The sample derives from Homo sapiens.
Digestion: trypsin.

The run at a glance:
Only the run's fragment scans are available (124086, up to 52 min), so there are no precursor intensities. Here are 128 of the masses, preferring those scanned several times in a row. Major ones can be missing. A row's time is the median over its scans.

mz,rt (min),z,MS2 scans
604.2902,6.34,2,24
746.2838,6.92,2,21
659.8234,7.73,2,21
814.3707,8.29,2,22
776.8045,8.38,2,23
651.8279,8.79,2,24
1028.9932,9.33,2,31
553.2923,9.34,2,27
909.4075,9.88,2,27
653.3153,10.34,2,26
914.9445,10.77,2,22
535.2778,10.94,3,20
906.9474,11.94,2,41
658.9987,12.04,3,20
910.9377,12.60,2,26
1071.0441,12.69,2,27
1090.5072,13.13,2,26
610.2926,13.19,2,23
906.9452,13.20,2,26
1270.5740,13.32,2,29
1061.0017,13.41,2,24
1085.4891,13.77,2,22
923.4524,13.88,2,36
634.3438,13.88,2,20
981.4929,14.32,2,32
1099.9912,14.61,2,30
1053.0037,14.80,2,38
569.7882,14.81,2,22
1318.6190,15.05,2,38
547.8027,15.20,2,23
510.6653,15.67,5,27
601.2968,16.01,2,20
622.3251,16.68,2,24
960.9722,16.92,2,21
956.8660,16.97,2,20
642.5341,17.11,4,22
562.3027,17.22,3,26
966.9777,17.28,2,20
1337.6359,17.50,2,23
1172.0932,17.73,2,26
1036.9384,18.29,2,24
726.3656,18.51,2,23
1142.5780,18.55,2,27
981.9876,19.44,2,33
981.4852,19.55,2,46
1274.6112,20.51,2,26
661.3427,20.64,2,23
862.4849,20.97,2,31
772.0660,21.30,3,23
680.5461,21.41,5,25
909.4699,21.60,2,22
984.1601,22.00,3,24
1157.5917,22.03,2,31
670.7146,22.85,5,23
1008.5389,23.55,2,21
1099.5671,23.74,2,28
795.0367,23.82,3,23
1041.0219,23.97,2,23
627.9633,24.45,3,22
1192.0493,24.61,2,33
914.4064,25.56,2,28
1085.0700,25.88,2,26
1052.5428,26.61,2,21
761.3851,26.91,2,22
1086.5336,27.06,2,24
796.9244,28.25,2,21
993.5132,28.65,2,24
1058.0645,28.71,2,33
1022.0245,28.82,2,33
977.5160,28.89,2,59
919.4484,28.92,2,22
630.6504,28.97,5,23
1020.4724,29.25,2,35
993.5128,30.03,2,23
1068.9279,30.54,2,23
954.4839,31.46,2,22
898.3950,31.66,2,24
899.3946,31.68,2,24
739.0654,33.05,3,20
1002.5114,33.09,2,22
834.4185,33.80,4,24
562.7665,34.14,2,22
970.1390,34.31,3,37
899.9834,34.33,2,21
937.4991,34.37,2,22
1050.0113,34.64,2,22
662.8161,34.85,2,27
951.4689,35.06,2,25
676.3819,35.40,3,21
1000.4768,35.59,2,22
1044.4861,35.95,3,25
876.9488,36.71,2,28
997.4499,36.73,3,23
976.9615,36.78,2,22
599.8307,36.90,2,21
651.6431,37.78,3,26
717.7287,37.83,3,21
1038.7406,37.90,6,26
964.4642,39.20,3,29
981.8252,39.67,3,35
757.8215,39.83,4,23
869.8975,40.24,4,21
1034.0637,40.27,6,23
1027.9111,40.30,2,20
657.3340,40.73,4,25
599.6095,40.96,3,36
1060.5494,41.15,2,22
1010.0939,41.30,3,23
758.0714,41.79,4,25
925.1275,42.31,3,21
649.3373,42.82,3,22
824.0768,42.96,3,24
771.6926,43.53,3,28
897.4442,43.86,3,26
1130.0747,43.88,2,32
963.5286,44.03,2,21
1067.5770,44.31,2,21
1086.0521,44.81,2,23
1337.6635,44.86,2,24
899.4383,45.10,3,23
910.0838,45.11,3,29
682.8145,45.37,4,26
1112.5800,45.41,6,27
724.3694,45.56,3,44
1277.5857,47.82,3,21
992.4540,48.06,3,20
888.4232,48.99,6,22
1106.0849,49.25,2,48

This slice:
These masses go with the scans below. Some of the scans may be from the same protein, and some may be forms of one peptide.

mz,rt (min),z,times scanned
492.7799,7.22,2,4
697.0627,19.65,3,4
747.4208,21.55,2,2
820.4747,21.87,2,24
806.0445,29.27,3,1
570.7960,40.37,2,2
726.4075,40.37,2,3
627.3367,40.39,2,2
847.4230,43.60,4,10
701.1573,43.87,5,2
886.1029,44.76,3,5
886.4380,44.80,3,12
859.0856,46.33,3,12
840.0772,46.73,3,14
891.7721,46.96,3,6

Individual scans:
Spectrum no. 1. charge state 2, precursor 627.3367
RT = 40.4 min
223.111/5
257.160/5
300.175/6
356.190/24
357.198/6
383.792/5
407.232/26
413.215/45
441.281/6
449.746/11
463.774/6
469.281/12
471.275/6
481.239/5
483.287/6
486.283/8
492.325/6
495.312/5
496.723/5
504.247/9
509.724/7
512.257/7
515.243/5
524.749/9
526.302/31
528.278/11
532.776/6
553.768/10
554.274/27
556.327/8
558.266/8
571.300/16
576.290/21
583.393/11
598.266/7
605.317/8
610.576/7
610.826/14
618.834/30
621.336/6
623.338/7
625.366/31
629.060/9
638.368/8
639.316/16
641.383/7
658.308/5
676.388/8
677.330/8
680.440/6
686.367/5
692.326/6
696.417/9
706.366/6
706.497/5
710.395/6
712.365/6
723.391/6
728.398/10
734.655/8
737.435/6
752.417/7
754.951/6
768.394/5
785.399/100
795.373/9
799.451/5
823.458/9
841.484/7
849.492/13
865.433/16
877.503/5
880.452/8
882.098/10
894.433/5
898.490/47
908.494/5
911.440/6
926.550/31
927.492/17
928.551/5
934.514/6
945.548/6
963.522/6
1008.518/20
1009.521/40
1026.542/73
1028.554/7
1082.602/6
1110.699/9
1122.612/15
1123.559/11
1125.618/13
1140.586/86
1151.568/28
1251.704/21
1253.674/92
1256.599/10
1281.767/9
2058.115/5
Possible identities:
  LNQLC[+57.0215]VLHEK (99%)
Ions assigned: 413.215: y_3 +HEK, 526.302: y_4 +L, 625.366: y_5 +V, 785.399: y_6 +C[+57.0215], 898.490: y_7 +L, 449.746: y_7++, 1026.542: y_8 +Q, 1140.586: y_9 +N, 356.190: b_3 +LNQ, 469.281: b_4 +L, 554.274: b_9++, 1008.518: y_8-H2O, 1009.521: y_8-NH3, 1123.559: y_9-NH3, 823.458: b_7-H2O, 441.281: a_4, 618.834: precursor-NH3++, 1253.674: precursor

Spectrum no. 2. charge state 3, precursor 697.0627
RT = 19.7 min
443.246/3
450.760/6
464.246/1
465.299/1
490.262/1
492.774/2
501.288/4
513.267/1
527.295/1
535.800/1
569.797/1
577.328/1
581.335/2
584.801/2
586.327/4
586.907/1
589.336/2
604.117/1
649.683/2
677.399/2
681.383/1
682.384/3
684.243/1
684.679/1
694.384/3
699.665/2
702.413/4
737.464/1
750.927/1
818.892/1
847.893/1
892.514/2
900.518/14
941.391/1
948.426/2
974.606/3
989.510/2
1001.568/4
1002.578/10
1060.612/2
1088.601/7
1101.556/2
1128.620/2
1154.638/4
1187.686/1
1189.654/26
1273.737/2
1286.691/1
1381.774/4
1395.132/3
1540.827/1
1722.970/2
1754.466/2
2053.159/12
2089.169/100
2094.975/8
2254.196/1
Possible identities:
  [+57.0215]-YTKKVPQVSTPTLVEVSR (45%)
  YTKK[+57.0215]VPQVSTPTLVEVSR (15%)
  YTK[+57.0215]KVPQVSTPTLVEVSR (15%)
Positional isomers that this scan does not fully resolve.
Ions assigned (top candidate): 490.262: y_4, 589.336: y_5 +V, 702.413: y_6 +L, 900.518: y_8 +PT, 450.760: y_8++, 1187.686: y_11 +VST, 677.399: b_5, 1001.568: b_8 +PQV, 501.288: b_8++, 1088.601: b_9 +S, 1189.654: b_10 +T, 1286.691: b_11 +P, 694.384: b_12++ +T, 750.927: b_13++ +L, 443.246: b_7-NH3++, 492.774: b_8-NH3++, 535.800: b_9-H2O++, 586.327: b_10-H2O++, 1060.612: a_9, 2089.169: precursor, 513.267: int PQVST

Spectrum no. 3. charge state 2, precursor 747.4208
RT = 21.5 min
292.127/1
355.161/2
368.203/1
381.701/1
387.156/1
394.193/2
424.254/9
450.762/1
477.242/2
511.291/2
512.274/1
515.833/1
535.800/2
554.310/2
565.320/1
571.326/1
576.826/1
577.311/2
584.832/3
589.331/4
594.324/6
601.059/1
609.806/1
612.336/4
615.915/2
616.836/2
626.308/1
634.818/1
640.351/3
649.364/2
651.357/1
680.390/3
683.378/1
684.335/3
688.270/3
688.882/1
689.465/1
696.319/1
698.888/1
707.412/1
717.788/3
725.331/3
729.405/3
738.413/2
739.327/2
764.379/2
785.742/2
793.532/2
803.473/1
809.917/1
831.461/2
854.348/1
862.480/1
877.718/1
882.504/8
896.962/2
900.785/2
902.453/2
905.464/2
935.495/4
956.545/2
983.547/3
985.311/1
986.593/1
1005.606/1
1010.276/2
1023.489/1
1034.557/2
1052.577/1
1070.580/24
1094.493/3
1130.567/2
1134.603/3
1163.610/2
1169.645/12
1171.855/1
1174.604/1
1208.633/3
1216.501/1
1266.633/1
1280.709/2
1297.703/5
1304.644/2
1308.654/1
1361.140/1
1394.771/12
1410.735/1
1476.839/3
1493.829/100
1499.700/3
Possible identities:
  VPQVSTPT[-18.0106]LVEVSR (45%)
  VPQVST[-18.0106]PTLVEVSR (20%)
  VPQVSTPTLVEVS[-18.0106]R (10%)
  VPQVSTPTLVE[-18.0106]VSR (10%)
Positional isomers that this scan does not fully resolve.
Ions assigned (top candidate): 589.331: y_5, 882.504: y_8 +PT[-18.0106]L, 983.547: y_9 +T, 1070.580: y_10 +S, 535.800: y_10++, 1169.645: y_11 +V, 1297.703: y_12 +Q, 649.364: y_12++, 1394.771: y_13 +P, 424.254: b_4, 511.291: b_5 +S, 612.336: b_6 +T, 571.326: y_5-H2O, 1052.577: y_10-H2O, 576.826: y_11-NH3++, 1280.709: y_12-NH3, 640.351: y_12-H2O++, 688.882: y_13-H2O++, 594.324: b_6-H2O, 738.413: precursor-H2O++, 1493.829: precursor

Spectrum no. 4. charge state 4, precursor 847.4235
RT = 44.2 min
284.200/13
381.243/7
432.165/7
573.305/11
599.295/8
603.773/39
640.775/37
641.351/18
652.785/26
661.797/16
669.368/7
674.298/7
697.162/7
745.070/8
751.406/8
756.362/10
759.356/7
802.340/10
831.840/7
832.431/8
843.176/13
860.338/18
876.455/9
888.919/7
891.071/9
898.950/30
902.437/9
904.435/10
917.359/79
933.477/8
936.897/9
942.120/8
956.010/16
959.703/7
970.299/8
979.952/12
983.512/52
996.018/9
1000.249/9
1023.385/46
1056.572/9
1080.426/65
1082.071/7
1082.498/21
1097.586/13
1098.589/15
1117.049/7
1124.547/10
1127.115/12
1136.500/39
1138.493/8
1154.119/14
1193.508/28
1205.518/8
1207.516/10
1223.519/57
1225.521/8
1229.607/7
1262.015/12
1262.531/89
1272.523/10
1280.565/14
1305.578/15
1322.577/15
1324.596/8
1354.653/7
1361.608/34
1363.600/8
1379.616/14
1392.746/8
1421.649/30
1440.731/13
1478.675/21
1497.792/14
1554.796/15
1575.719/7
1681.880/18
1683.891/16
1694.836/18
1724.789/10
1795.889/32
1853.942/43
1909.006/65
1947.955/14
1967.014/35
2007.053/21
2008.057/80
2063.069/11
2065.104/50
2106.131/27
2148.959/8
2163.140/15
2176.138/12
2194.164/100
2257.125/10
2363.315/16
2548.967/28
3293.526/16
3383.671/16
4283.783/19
Possible identities:
  [+57.0215]-RMPC[+57.0215]AEDYLSVVLNQLC[+57.0215]VLHEKTPVSDR (20%)
  RMPC[+57.0215]AE[+57.0215]DYLSVVLNQLC[+57.0215]VLHEKTPVSDR (10%)
Positional isomers that this scan does not fully resolve.
Ions assigned (top candidate): 573.305: y_5, 1440.731: y_12, 1681.880: y_14 +QL, 1795.889: y_15 +N, 1909.006: y_16 +L, 2008.057: y_17 +V, 2194.164: y_19 +SV, 1097.586: y_19++, 1154.119: y_20++ +L, 802.340: b_6, 917.359: b_7 +D, 1080.426: b_8 +Y, 1193.508: b_9 +L, 1280.565: b_10 +S, 640.775: b_10++, 1379.616: b_11 +V, 1478.675: b_12 +V, 832.431: y_14-H2O++, 996.018: y_17-NH3++, 2176.138: y_19-H2O, 1262.531: b_10-H2O, 1361.608: b_11-H2O, 843.176: precursor-NH3++++

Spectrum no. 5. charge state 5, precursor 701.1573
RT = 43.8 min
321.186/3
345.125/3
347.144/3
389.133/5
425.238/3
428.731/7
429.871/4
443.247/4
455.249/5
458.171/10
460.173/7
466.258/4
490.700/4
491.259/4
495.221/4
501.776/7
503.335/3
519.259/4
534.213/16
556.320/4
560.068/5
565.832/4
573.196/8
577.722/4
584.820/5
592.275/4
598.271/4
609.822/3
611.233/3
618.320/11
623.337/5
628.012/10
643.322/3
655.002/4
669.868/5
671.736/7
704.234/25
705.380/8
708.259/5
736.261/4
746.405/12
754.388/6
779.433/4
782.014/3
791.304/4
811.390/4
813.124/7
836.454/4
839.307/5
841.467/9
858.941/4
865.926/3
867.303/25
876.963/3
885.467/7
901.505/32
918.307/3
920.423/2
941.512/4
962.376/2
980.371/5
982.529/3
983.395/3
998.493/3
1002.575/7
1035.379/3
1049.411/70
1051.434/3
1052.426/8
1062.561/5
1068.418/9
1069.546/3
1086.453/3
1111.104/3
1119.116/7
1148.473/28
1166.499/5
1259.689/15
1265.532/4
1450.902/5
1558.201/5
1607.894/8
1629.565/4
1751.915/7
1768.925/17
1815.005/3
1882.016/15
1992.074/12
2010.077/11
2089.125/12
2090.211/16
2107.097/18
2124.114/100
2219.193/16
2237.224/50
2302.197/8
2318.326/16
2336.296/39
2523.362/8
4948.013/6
Possible identities:
  MPC[+57.0215]AEDYLSVVLNQLC[+57.0215]VLHEKTPVSDRVTK (99%)
Ions assigned: 503.335: y_4, 705.380: y_6 +SD, 901.505: y_8 +PV, 1002.575: y_9 +T, 501.776: y_9++, 565.832: y_10++ +K, 1259.689: y_11 +E, 466.258: y_12+++ +H, 1768.925: y_15 +C[+57.0215]VL, 1882.016: y_16 +L, 941.512: y_16++, 628.012: y_16+++, 2010.077: y_17 +Q, 2124.114: y_18 +N, 1062.561: y_18++, 2237.224: y_19 +L, 1119.116: y_19++, 746.405: y_19+++, 2336.296: y_20 +V, 779.433: y_20+++, 841.467: y_22+++ +SV, 389.133: b_3 +MPC[+57.0215], 460.173: b_4 +A, 704.234: b_6 +ED, 867.303: b_7 +Y, 980.371: b_8 +L, 1166.499: b_10 +SV, 1265.532: b_11 +V, 1751.915: y_15-NH3, 1992.074: y_17-H2O, 2107.097: y_18-NH3, 2219.193: y_19-H2O, 962.376: b_8-H2O, 1049.411: b_9-H2O, 1148.473: b_10-H2O, 839.307: a_7, 458.171: int PC[+57.0215]AE, 573.196: int PC[+57.0215]AED, 736.261: int PC[+57.0215]AEDY

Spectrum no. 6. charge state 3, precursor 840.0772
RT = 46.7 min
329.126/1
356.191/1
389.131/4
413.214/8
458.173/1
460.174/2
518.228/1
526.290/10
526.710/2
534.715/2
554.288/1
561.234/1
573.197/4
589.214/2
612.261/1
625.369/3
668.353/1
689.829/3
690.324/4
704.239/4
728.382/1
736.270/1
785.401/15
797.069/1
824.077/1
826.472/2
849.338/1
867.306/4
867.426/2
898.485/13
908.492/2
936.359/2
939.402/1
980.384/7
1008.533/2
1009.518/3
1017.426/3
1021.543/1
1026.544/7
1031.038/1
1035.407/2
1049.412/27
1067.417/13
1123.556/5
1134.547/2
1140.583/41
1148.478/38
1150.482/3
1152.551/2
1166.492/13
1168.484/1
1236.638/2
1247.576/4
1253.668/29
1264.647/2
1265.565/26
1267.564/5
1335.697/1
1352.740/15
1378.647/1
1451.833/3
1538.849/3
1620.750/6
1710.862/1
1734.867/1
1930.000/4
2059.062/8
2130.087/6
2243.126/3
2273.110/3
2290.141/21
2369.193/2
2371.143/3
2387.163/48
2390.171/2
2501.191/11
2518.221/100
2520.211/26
Against scan 5, the neutral mass is about 983.54 Da lighter. Recurring here: that scan's b_3, b_4, b_6, b_7, b_8 and b_10. Moved by the same mass: scan 5's y_15 to 785.401 (y_6 here), y_16 to 898.485 (y_7 here), y_17 to 1026.544 (y_8 here), y_18 to 1140.583 (y_9 here), y_19 to 1253.668 (y_10 here).
Possible identities:
  MPC[+57.0215]AEDYLSVVLNQLC[+57.0215]VLHEK (99%)
Ions assigned: 413.214: y_3 +HEK, 526.290: y_4 +L, 625.369: y_5 +V, 785.401: y_6 +C[+57.0215], 898.485: y_7 +L, 1026.544: y_8 +Q, 1140.583: y_9 +N, 1253.668: y_10 +L, 1352.740: y_11 +V, 1538.849: y_13 +SV, 826.472: y_14++ +L, 1930.000: y_16 +DY, 2059.062: y_17 +E, 2130.087: y_18 +A, 2290.141: y_19 +C[+57.0215], 2387.163: y_20 +P, 389.131: b_3 +MPC[+57.0215], 460.174: b_4 +A, 589.214: b_5 +E, 704.239: b_6 +D, 867.306: b_7 +Y, 980.384: b_8 +L, 1067.417: b_9 +S, 1166.492: b_10 +V, 1265.565: b_11 +V, 1378.647: b_12 +L, 1620.750: b_14 +NQ, 1008.533: y_8-H2O, 1009.518: y_8-NH3, 1123.556: y_9-NH3, 1236.638: y_10-NH3, 1335.697: y_11-NH3, 668.353: y_11-NH3++, 2273.110: y_19-NH3, 2369.193: y_20-H2O, 1049.412: b_9-H2O, 1148.478: b_10-H2O, 2518.221: precursor, 458.173: int PC[+57.0215]AE, 573.197: int PC[+57.0215]AED

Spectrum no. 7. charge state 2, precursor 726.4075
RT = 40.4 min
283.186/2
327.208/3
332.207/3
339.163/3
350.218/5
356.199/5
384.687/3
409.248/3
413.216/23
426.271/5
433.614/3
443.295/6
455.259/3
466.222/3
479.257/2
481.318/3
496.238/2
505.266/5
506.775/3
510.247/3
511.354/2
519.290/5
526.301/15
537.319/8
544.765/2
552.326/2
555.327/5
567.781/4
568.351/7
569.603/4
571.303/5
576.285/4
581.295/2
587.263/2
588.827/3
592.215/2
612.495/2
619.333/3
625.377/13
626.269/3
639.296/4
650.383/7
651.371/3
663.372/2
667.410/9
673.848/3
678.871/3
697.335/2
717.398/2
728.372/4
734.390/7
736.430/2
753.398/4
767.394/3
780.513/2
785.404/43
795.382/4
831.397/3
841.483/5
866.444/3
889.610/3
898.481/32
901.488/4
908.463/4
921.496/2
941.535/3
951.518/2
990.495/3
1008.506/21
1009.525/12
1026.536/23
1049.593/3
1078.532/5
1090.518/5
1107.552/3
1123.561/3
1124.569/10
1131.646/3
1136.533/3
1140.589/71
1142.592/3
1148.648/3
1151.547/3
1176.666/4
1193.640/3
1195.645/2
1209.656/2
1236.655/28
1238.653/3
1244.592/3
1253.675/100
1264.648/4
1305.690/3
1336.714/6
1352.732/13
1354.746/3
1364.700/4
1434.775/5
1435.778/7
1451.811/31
Relative to scan 1, the neutral mass is about 198.14 Da heavier. Recurring here: that scan's y_3, y_4, y_5, y_6, y_7, y_8 and y_9. Shifted by that mass: that scan's b_4 to 667.410 (b_6 here).
Possible identities:
  VVLNQLC[+57.0215]VLHEK (99%)
Ions assigned: 413.216: y_3 +HEK, 526.301: y_4 +L, 625.377: y_5 +V, 785.404: y_6 +C[+57.0215], 898.481: y_7 +L, 1026.536: y_8 +Q, 1140.589: y_9 +N, 1253.675: y_10 +L, 1352.732: y_11 +V, 426.271: b_4, 667.410: b_6 +QL, 1176.666: b_10, 588.827: b_10++, 1305.690: b_11 +E, 767.394: y_6-H2O, 384.687: y_6-NH3++, 1009.525: y_8-NH3, 505.266: y_8-NH3++, 1123.561: y_9-NH3, 1236.655: y_10-NH3, 409.248: b_4-NH3, 650.383: b_6-NH3, 717.398: precursor-H2O++, 1451.811: precursor, 350.218: int VLH, 455.259: int VLNQ, 510.247: int C[+57.0215]VLH

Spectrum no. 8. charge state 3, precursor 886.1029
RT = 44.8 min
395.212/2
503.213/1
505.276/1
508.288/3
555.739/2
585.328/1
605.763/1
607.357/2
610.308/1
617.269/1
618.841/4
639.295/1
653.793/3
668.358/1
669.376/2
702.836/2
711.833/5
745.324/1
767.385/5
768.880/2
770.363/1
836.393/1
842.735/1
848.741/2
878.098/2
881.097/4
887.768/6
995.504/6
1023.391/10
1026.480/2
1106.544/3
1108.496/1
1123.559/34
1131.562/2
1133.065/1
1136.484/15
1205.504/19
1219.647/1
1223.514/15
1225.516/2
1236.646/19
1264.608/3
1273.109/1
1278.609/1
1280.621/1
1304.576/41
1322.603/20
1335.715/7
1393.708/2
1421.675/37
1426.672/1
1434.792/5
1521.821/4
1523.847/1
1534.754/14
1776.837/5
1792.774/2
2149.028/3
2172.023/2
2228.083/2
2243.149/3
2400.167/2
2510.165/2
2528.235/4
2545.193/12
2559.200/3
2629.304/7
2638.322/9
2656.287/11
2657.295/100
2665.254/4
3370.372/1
Possible identities: unknown

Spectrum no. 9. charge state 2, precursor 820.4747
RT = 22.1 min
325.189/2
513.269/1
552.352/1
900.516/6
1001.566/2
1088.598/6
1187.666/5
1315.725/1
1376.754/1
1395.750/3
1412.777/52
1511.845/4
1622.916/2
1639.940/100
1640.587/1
Possible identities:
  KVPQVSTPTLVEVSR (99%)
Ions assigned: 900.516: y_8, 1001.566: y_9 +T, 1088.598: y_10 +S, 1187.666: y_11 +V, 1315.725: y_12 +Q, 1412.777: y_13 +P, 1511.845: y_14 +V, 552.352: b_5, 1395.750: y_13-NH3, 1639.940: precursor, 325.189: int VPQ, 513.269: int PQVST

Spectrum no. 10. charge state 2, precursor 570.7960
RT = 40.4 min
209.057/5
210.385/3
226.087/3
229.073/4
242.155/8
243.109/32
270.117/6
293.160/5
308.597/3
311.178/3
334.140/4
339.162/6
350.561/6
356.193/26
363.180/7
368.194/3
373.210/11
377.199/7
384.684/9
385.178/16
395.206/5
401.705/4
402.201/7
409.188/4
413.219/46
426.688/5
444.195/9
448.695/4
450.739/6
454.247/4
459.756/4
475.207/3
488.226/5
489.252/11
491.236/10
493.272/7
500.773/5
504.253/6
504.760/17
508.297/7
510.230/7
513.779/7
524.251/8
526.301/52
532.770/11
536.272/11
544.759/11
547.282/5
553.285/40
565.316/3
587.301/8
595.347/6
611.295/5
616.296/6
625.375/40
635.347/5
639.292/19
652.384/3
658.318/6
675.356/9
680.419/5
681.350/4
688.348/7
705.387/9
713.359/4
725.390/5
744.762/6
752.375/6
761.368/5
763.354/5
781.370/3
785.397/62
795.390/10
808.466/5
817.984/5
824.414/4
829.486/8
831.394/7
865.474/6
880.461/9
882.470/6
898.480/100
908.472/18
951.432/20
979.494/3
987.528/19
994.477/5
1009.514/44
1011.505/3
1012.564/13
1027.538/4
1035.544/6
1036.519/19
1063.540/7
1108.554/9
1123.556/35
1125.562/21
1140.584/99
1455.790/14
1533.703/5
Compared with scan 1, the neutral mass is about 113.08 Da lighter. Shared peaks include scan 1's y_3, y_4, y_5, y_6 and y_7. Shifted by that mass: that scan's b_3 to 243.109 (b_2 here), b_4 to 356.193 (b_3 here).
Possible identities:
  NQLC[+57.0215]VLHEK (99%)
Ions assigned: 413.219: y_3 +HEK, 526.301: y_4 +L, 625.375: y_5 +V, 785.397: y_6 +C[+57.0215], 898.480: y_7 +L, 513.779: y_8++ +Q, 243.109: b_2 +NQ, 356.193: b_3 +L, 994.477: b_8, 395.206: y_3-H2O, 508.297: y_4-H2O, 384.684: y_6-NH3++, 880.461: y_7-H2O, 1009.514: y_8-NH3, 504.760: y_8-H2O++, 339.162: b_3-NH3, 1140.584: precursor

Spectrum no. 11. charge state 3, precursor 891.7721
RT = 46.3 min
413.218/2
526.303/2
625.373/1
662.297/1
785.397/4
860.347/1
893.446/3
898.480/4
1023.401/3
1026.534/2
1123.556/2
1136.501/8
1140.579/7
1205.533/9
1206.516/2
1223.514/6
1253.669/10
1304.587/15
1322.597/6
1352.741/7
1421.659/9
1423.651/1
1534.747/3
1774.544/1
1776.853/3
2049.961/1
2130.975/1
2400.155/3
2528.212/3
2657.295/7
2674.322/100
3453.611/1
Possible identities: none found

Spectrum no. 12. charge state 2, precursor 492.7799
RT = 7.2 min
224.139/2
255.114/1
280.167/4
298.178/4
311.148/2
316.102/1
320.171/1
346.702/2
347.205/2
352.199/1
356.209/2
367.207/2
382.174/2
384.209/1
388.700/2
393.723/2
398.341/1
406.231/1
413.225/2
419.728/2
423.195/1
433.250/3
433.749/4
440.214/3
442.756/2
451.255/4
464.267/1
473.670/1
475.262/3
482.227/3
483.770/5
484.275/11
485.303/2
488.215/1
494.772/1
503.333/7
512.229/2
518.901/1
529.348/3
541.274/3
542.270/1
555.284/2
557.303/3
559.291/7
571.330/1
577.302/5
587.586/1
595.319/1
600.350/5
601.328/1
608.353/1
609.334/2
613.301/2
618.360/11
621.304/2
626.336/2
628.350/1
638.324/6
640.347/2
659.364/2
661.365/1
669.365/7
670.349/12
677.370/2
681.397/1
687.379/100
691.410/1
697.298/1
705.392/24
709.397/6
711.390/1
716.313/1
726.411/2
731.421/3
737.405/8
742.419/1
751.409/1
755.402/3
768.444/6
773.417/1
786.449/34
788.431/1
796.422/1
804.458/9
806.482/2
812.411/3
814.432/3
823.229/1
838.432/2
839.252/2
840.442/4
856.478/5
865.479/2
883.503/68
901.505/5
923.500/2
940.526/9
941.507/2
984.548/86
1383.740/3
Possible identities: not identified

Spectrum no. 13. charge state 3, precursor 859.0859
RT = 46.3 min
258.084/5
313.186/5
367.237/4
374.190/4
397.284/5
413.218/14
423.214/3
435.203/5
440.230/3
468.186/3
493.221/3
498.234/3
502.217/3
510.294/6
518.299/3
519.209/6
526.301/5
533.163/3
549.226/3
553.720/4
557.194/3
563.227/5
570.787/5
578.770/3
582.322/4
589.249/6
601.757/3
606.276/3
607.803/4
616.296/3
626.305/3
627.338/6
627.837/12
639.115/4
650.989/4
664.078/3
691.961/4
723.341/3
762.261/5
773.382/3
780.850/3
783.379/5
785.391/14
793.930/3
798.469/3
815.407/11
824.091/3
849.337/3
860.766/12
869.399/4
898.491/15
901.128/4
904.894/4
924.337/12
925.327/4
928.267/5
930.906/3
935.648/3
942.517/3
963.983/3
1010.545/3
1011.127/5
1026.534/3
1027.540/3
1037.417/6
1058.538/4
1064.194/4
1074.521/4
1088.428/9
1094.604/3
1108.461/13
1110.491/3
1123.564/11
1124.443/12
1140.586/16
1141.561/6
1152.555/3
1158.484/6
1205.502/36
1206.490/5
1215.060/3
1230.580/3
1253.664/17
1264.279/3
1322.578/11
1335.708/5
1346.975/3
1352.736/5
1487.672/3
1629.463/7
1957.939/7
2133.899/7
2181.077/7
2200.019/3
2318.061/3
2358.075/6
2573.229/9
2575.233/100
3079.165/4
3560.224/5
Possible identities:
  MPC[+57.0215]AE[+57.0215]DYLSVVLNQLC[+57.0215]VLHEK (30%)
  MPC[+57.0215]AED[+57.0215]YLSVVLNQLC[+57.0215]VLHEK (20%)
  [+57.0215]-MPC[+57.0215]AEDYLSVVLNQLC[+57.0215]VLHEK (20%)
Positional isomers that this scan does not fully resolve.
Ions assigned (top candidate): 413.218: y_3 +HEK, 526.301: y_4 +L, 313.186: y_5++ +V, 785.391: y_6 +C[+57.0215], 898.491: y_7 +L, 1026.534: y_8 +Q, 1140.586: y_9 +N, 570.787: y_9++, 1253.664: y_10 +L, 627.338: y_10++, 1352.736: y_11 +V, 1058.538: y_17++, 815.407: y_20+++ +PC[+57.0215]A, 924.337: b_7, 1037.417: b_8 +L, 1124.443: b_9 +S, 1322.578: b_11 +VV, 1215.060: b_20++, 1123.564: y_9-NH3, 1335.708: y_11-NH3, 1205.502: b_10-H2O, 1141.561: b_19-H2O++, 2575.233: precursor, 533.163: int C[+57.0215]AE[+57.0215]D, 1027.540: y_8 13C

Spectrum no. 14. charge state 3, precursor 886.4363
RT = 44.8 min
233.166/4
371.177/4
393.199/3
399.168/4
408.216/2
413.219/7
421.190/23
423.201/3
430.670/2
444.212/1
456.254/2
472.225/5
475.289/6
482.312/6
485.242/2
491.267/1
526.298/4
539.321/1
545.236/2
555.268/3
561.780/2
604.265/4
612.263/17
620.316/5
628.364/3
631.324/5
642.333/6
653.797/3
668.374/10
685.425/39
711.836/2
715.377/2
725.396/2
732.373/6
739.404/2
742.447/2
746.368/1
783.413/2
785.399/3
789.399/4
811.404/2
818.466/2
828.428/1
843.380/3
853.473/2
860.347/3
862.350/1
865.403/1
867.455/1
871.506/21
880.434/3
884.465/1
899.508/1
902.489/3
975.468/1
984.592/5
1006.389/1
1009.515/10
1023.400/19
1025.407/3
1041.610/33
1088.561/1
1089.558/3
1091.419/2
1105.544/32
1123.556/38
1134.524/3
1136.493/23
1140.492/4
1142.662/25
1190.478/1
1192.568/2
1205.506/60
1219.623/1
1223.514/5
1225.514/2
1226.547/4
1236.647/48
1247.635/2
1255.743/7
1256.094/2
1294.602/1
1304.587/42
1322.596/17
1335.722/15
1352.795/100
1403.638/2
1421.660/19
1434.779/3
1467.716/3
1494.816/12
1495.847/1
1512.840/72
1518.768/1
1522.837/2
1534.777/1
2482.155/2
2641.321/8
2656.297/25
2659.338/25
Possible identities:
  RMPC[+57.0215]AEDYLSVVLNQ[-17.0265]LC[+57.0215]VLHEK (45%)
  RMPC[+57.0215]AEDYLSVVLN[-17.0265]QLC[+57.0215]VLHEK (30%)
Positional isomers that this scan does not fully resolve.
Ions assigned (top candidate): 413.219: y_3 +HEK, 526.298: y_4 +L, 785.399: y_6 +C[+57.0215]V, 393.199: y_6++, 1009.515: y_8 +Q[-17.0265]L, 1123.556: y_9 +N, 1236.647: y_10 +L, 1335.722: y_11 +V, 1434.779: y_12 +V, 545.236: b_4, 860.347: b_7 +AED, 430.670: b_7++, 1023.400: b_8 +Y, 1136.493: b_9 +L, 1223.514: b_10 +S, 612.263: b_10++, 1322.596: b_11 +V, 1421.660: b_12 +V, 1256.094: b_21++, 1105.544: y_9-H2O, 1219.623: y_10-NH3, 1006.389: b_8-NH3, 1205.506: b_10-H2O, 1304.587: b_11-H2O, 1403.638: b_12-H2O, 1294.602: a_11, 880.434: precursor-H2O+++

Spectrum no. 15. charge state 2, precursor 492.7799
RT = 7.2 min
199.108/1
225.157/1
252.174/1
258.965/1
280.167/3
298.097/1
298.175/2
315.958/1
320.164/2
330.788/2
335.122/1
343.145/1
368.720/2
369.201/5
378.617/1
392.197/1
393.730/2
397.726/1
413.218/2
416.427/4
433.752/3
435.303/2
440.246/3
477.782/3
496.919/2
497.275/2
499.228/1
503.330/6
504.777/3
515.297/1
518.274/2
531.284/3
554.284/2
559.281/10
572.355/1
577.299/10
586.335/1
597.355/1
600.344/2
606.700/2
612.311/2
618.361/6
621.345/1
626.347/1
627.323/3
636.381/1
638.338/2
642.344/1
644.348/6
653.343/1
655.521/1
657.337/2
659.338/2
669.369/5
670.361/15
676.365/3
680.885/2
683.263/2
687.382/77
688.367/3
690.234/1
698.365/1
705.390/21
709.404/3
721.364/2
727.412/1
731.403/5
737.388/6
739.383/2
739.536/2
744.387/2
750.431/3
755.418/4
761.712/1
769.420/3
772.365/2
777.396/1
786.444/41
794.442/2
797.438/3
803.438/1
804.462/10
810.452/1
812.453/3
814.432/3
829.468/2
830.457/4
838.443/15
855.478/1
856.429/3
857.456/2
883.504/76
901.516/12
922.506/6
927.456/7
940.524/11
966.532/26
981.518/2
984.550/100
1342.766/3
Possible identities:
  TPVS[-18.0106]DRVTK (75%)
  TPVSD[-18.0106]RVTK (15%)
Positional isomers that this scan does not fully resolve.
Ions assigned (top candidate): 503.330: y_4, 618.361: y_5 +D, 687.382: y_6 +S[-18.0106], 786.444: y_7 +V, 393.730: y_7++, 883.504: y_8 +P, 199.108: b_2 +TP, 298.175: b_3 +V, 638.338: b_6 +S[-18.0106]DR, 737.388: b_7 +V, 369.201: b_7++, 838.443: b_8 +T, 600.344: y_5-H2O, 669.369: y_6-H2O, 670.361: y_6-NH3, 769.420: y_7-NH3, 280.167: b_3-H2O, 709.404: a_7, 810.452: a_8, 984.550: precursor

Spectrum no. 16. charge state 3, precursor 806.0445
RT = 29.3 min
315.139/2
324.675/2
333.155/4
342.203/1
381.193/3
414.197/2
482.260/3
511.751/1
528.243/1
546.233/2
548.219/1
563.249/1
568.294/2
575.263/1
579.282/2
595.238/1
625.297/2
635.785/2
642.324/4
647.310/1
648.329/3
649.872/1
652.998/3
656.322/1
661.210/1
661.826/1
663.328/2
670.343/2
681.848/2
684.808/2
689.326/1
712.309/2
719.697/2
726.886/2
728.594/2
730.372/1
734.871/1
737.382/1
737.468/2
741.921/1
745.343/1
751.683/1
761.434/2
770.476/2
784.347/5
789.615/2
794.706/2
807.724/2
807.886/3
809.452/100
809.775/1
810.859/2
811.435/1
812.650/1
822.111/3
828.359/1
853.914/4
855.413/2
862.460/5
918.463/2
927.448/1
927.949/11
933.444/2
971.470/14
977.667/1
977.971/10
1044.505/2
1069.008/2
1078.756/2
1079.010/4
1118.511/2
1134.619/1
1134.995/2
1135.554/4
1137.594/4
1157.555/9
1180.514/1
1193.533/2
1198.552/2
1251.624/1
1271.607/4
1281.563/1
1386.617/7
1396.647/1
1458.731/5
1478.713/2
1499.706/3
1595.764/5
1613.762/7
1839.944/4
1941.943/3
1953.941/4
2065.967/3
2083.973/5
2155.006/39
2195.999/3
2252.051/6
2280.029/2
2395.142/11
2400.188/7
Possible identities:
  FNAETFTFHADIC[+57.0215]TLSEKER (99%)
Ions assigned: 648.329: y_5, 324.675: y_5++, 862.460: y_7 +TL, 511.751: y_8++ +C[+57.0215], 568.294: y_9++ +I, 853.914: y_14++, 927.448: y_15++ +F, 977.971: y_16++ +T, 2083.973: y_17 +E, 2155.006: y_18 +A, 333.155: b_3 +FNA, 563.249: b_5 +ET, 1281.563: b_11, 828.359: b_14++ +IC[+57.0215]T, 2065.967: y_17-H2O, 1069.008: y_18-H2O++, 2252.051: y_19-NH3, 315.139: b_3-H2O, 575.263: b_10-NH3++

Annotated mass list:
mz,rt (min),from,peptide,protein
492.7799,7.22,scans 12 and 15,TPVS[-18.0106]DRVTK (site uncertain),ALB
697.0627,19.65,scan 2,[+57.0215]-YTKKVPQVSTPTLVEVSR (only a guess),"ALB, if the peptide is right"
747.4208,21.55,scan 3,VPQVSTPT[-18.0106]LVEVSR (site uncertain),ALB
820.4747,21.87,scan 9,KVPQVSTPTLVEVSR,ALB
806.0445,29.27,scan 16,FNAETFTFHADIC[+57.0215]TLSEKER,ALB
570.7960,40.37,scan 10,NQLC[+57.0215]VLHEK,ALB
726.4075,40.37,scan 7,VVLNQLC[+57.0215]VLHEK,ALB
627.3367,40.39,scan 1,LNQLC[+57.0215]VLHEK,ALB
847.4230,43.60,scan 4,[+57.0215]-RMPC[+57.0215]AEDYLSVVLNQLC[+57.0215]VLHEKTPVSDR (only a guess),"ALB, if the peptide is right"
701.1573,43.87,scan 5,MPC[+57.0215]AEDYLSVVLNQLC[+57.0215]VLHEKTPVSDRVTK,ALB
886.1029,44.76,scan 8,not assigned,-
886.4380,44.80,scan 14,RMPC[+57.0215]AEDYLSVVLNQ[-17.0265]LC[+57.0215]VLHEK (only a guess),"ALB, if the peptide is right"
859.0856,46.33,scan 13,MPC[+57.0215]AE[+57.0215]DYLSVVLNQLC[+57.0215]VLHEK (only a guess),"ALB, if the peptide is right"
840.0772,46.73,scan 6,MPC[+57.0215]AEDYLSVVLNQLC[+57.0215]VLHEK,ALB
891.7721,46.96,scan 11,not assigned,-

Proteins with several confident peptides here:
- Scans 1, 3, 5, 6, 7, 9, 10, 15 and 16: 9 peptides of Albumin (ALB, P02768). These scans cover residues 438-452, 470-499 and 526-545 of its 609 residues. Scans 2, 4, 13 and 14 may belong here too.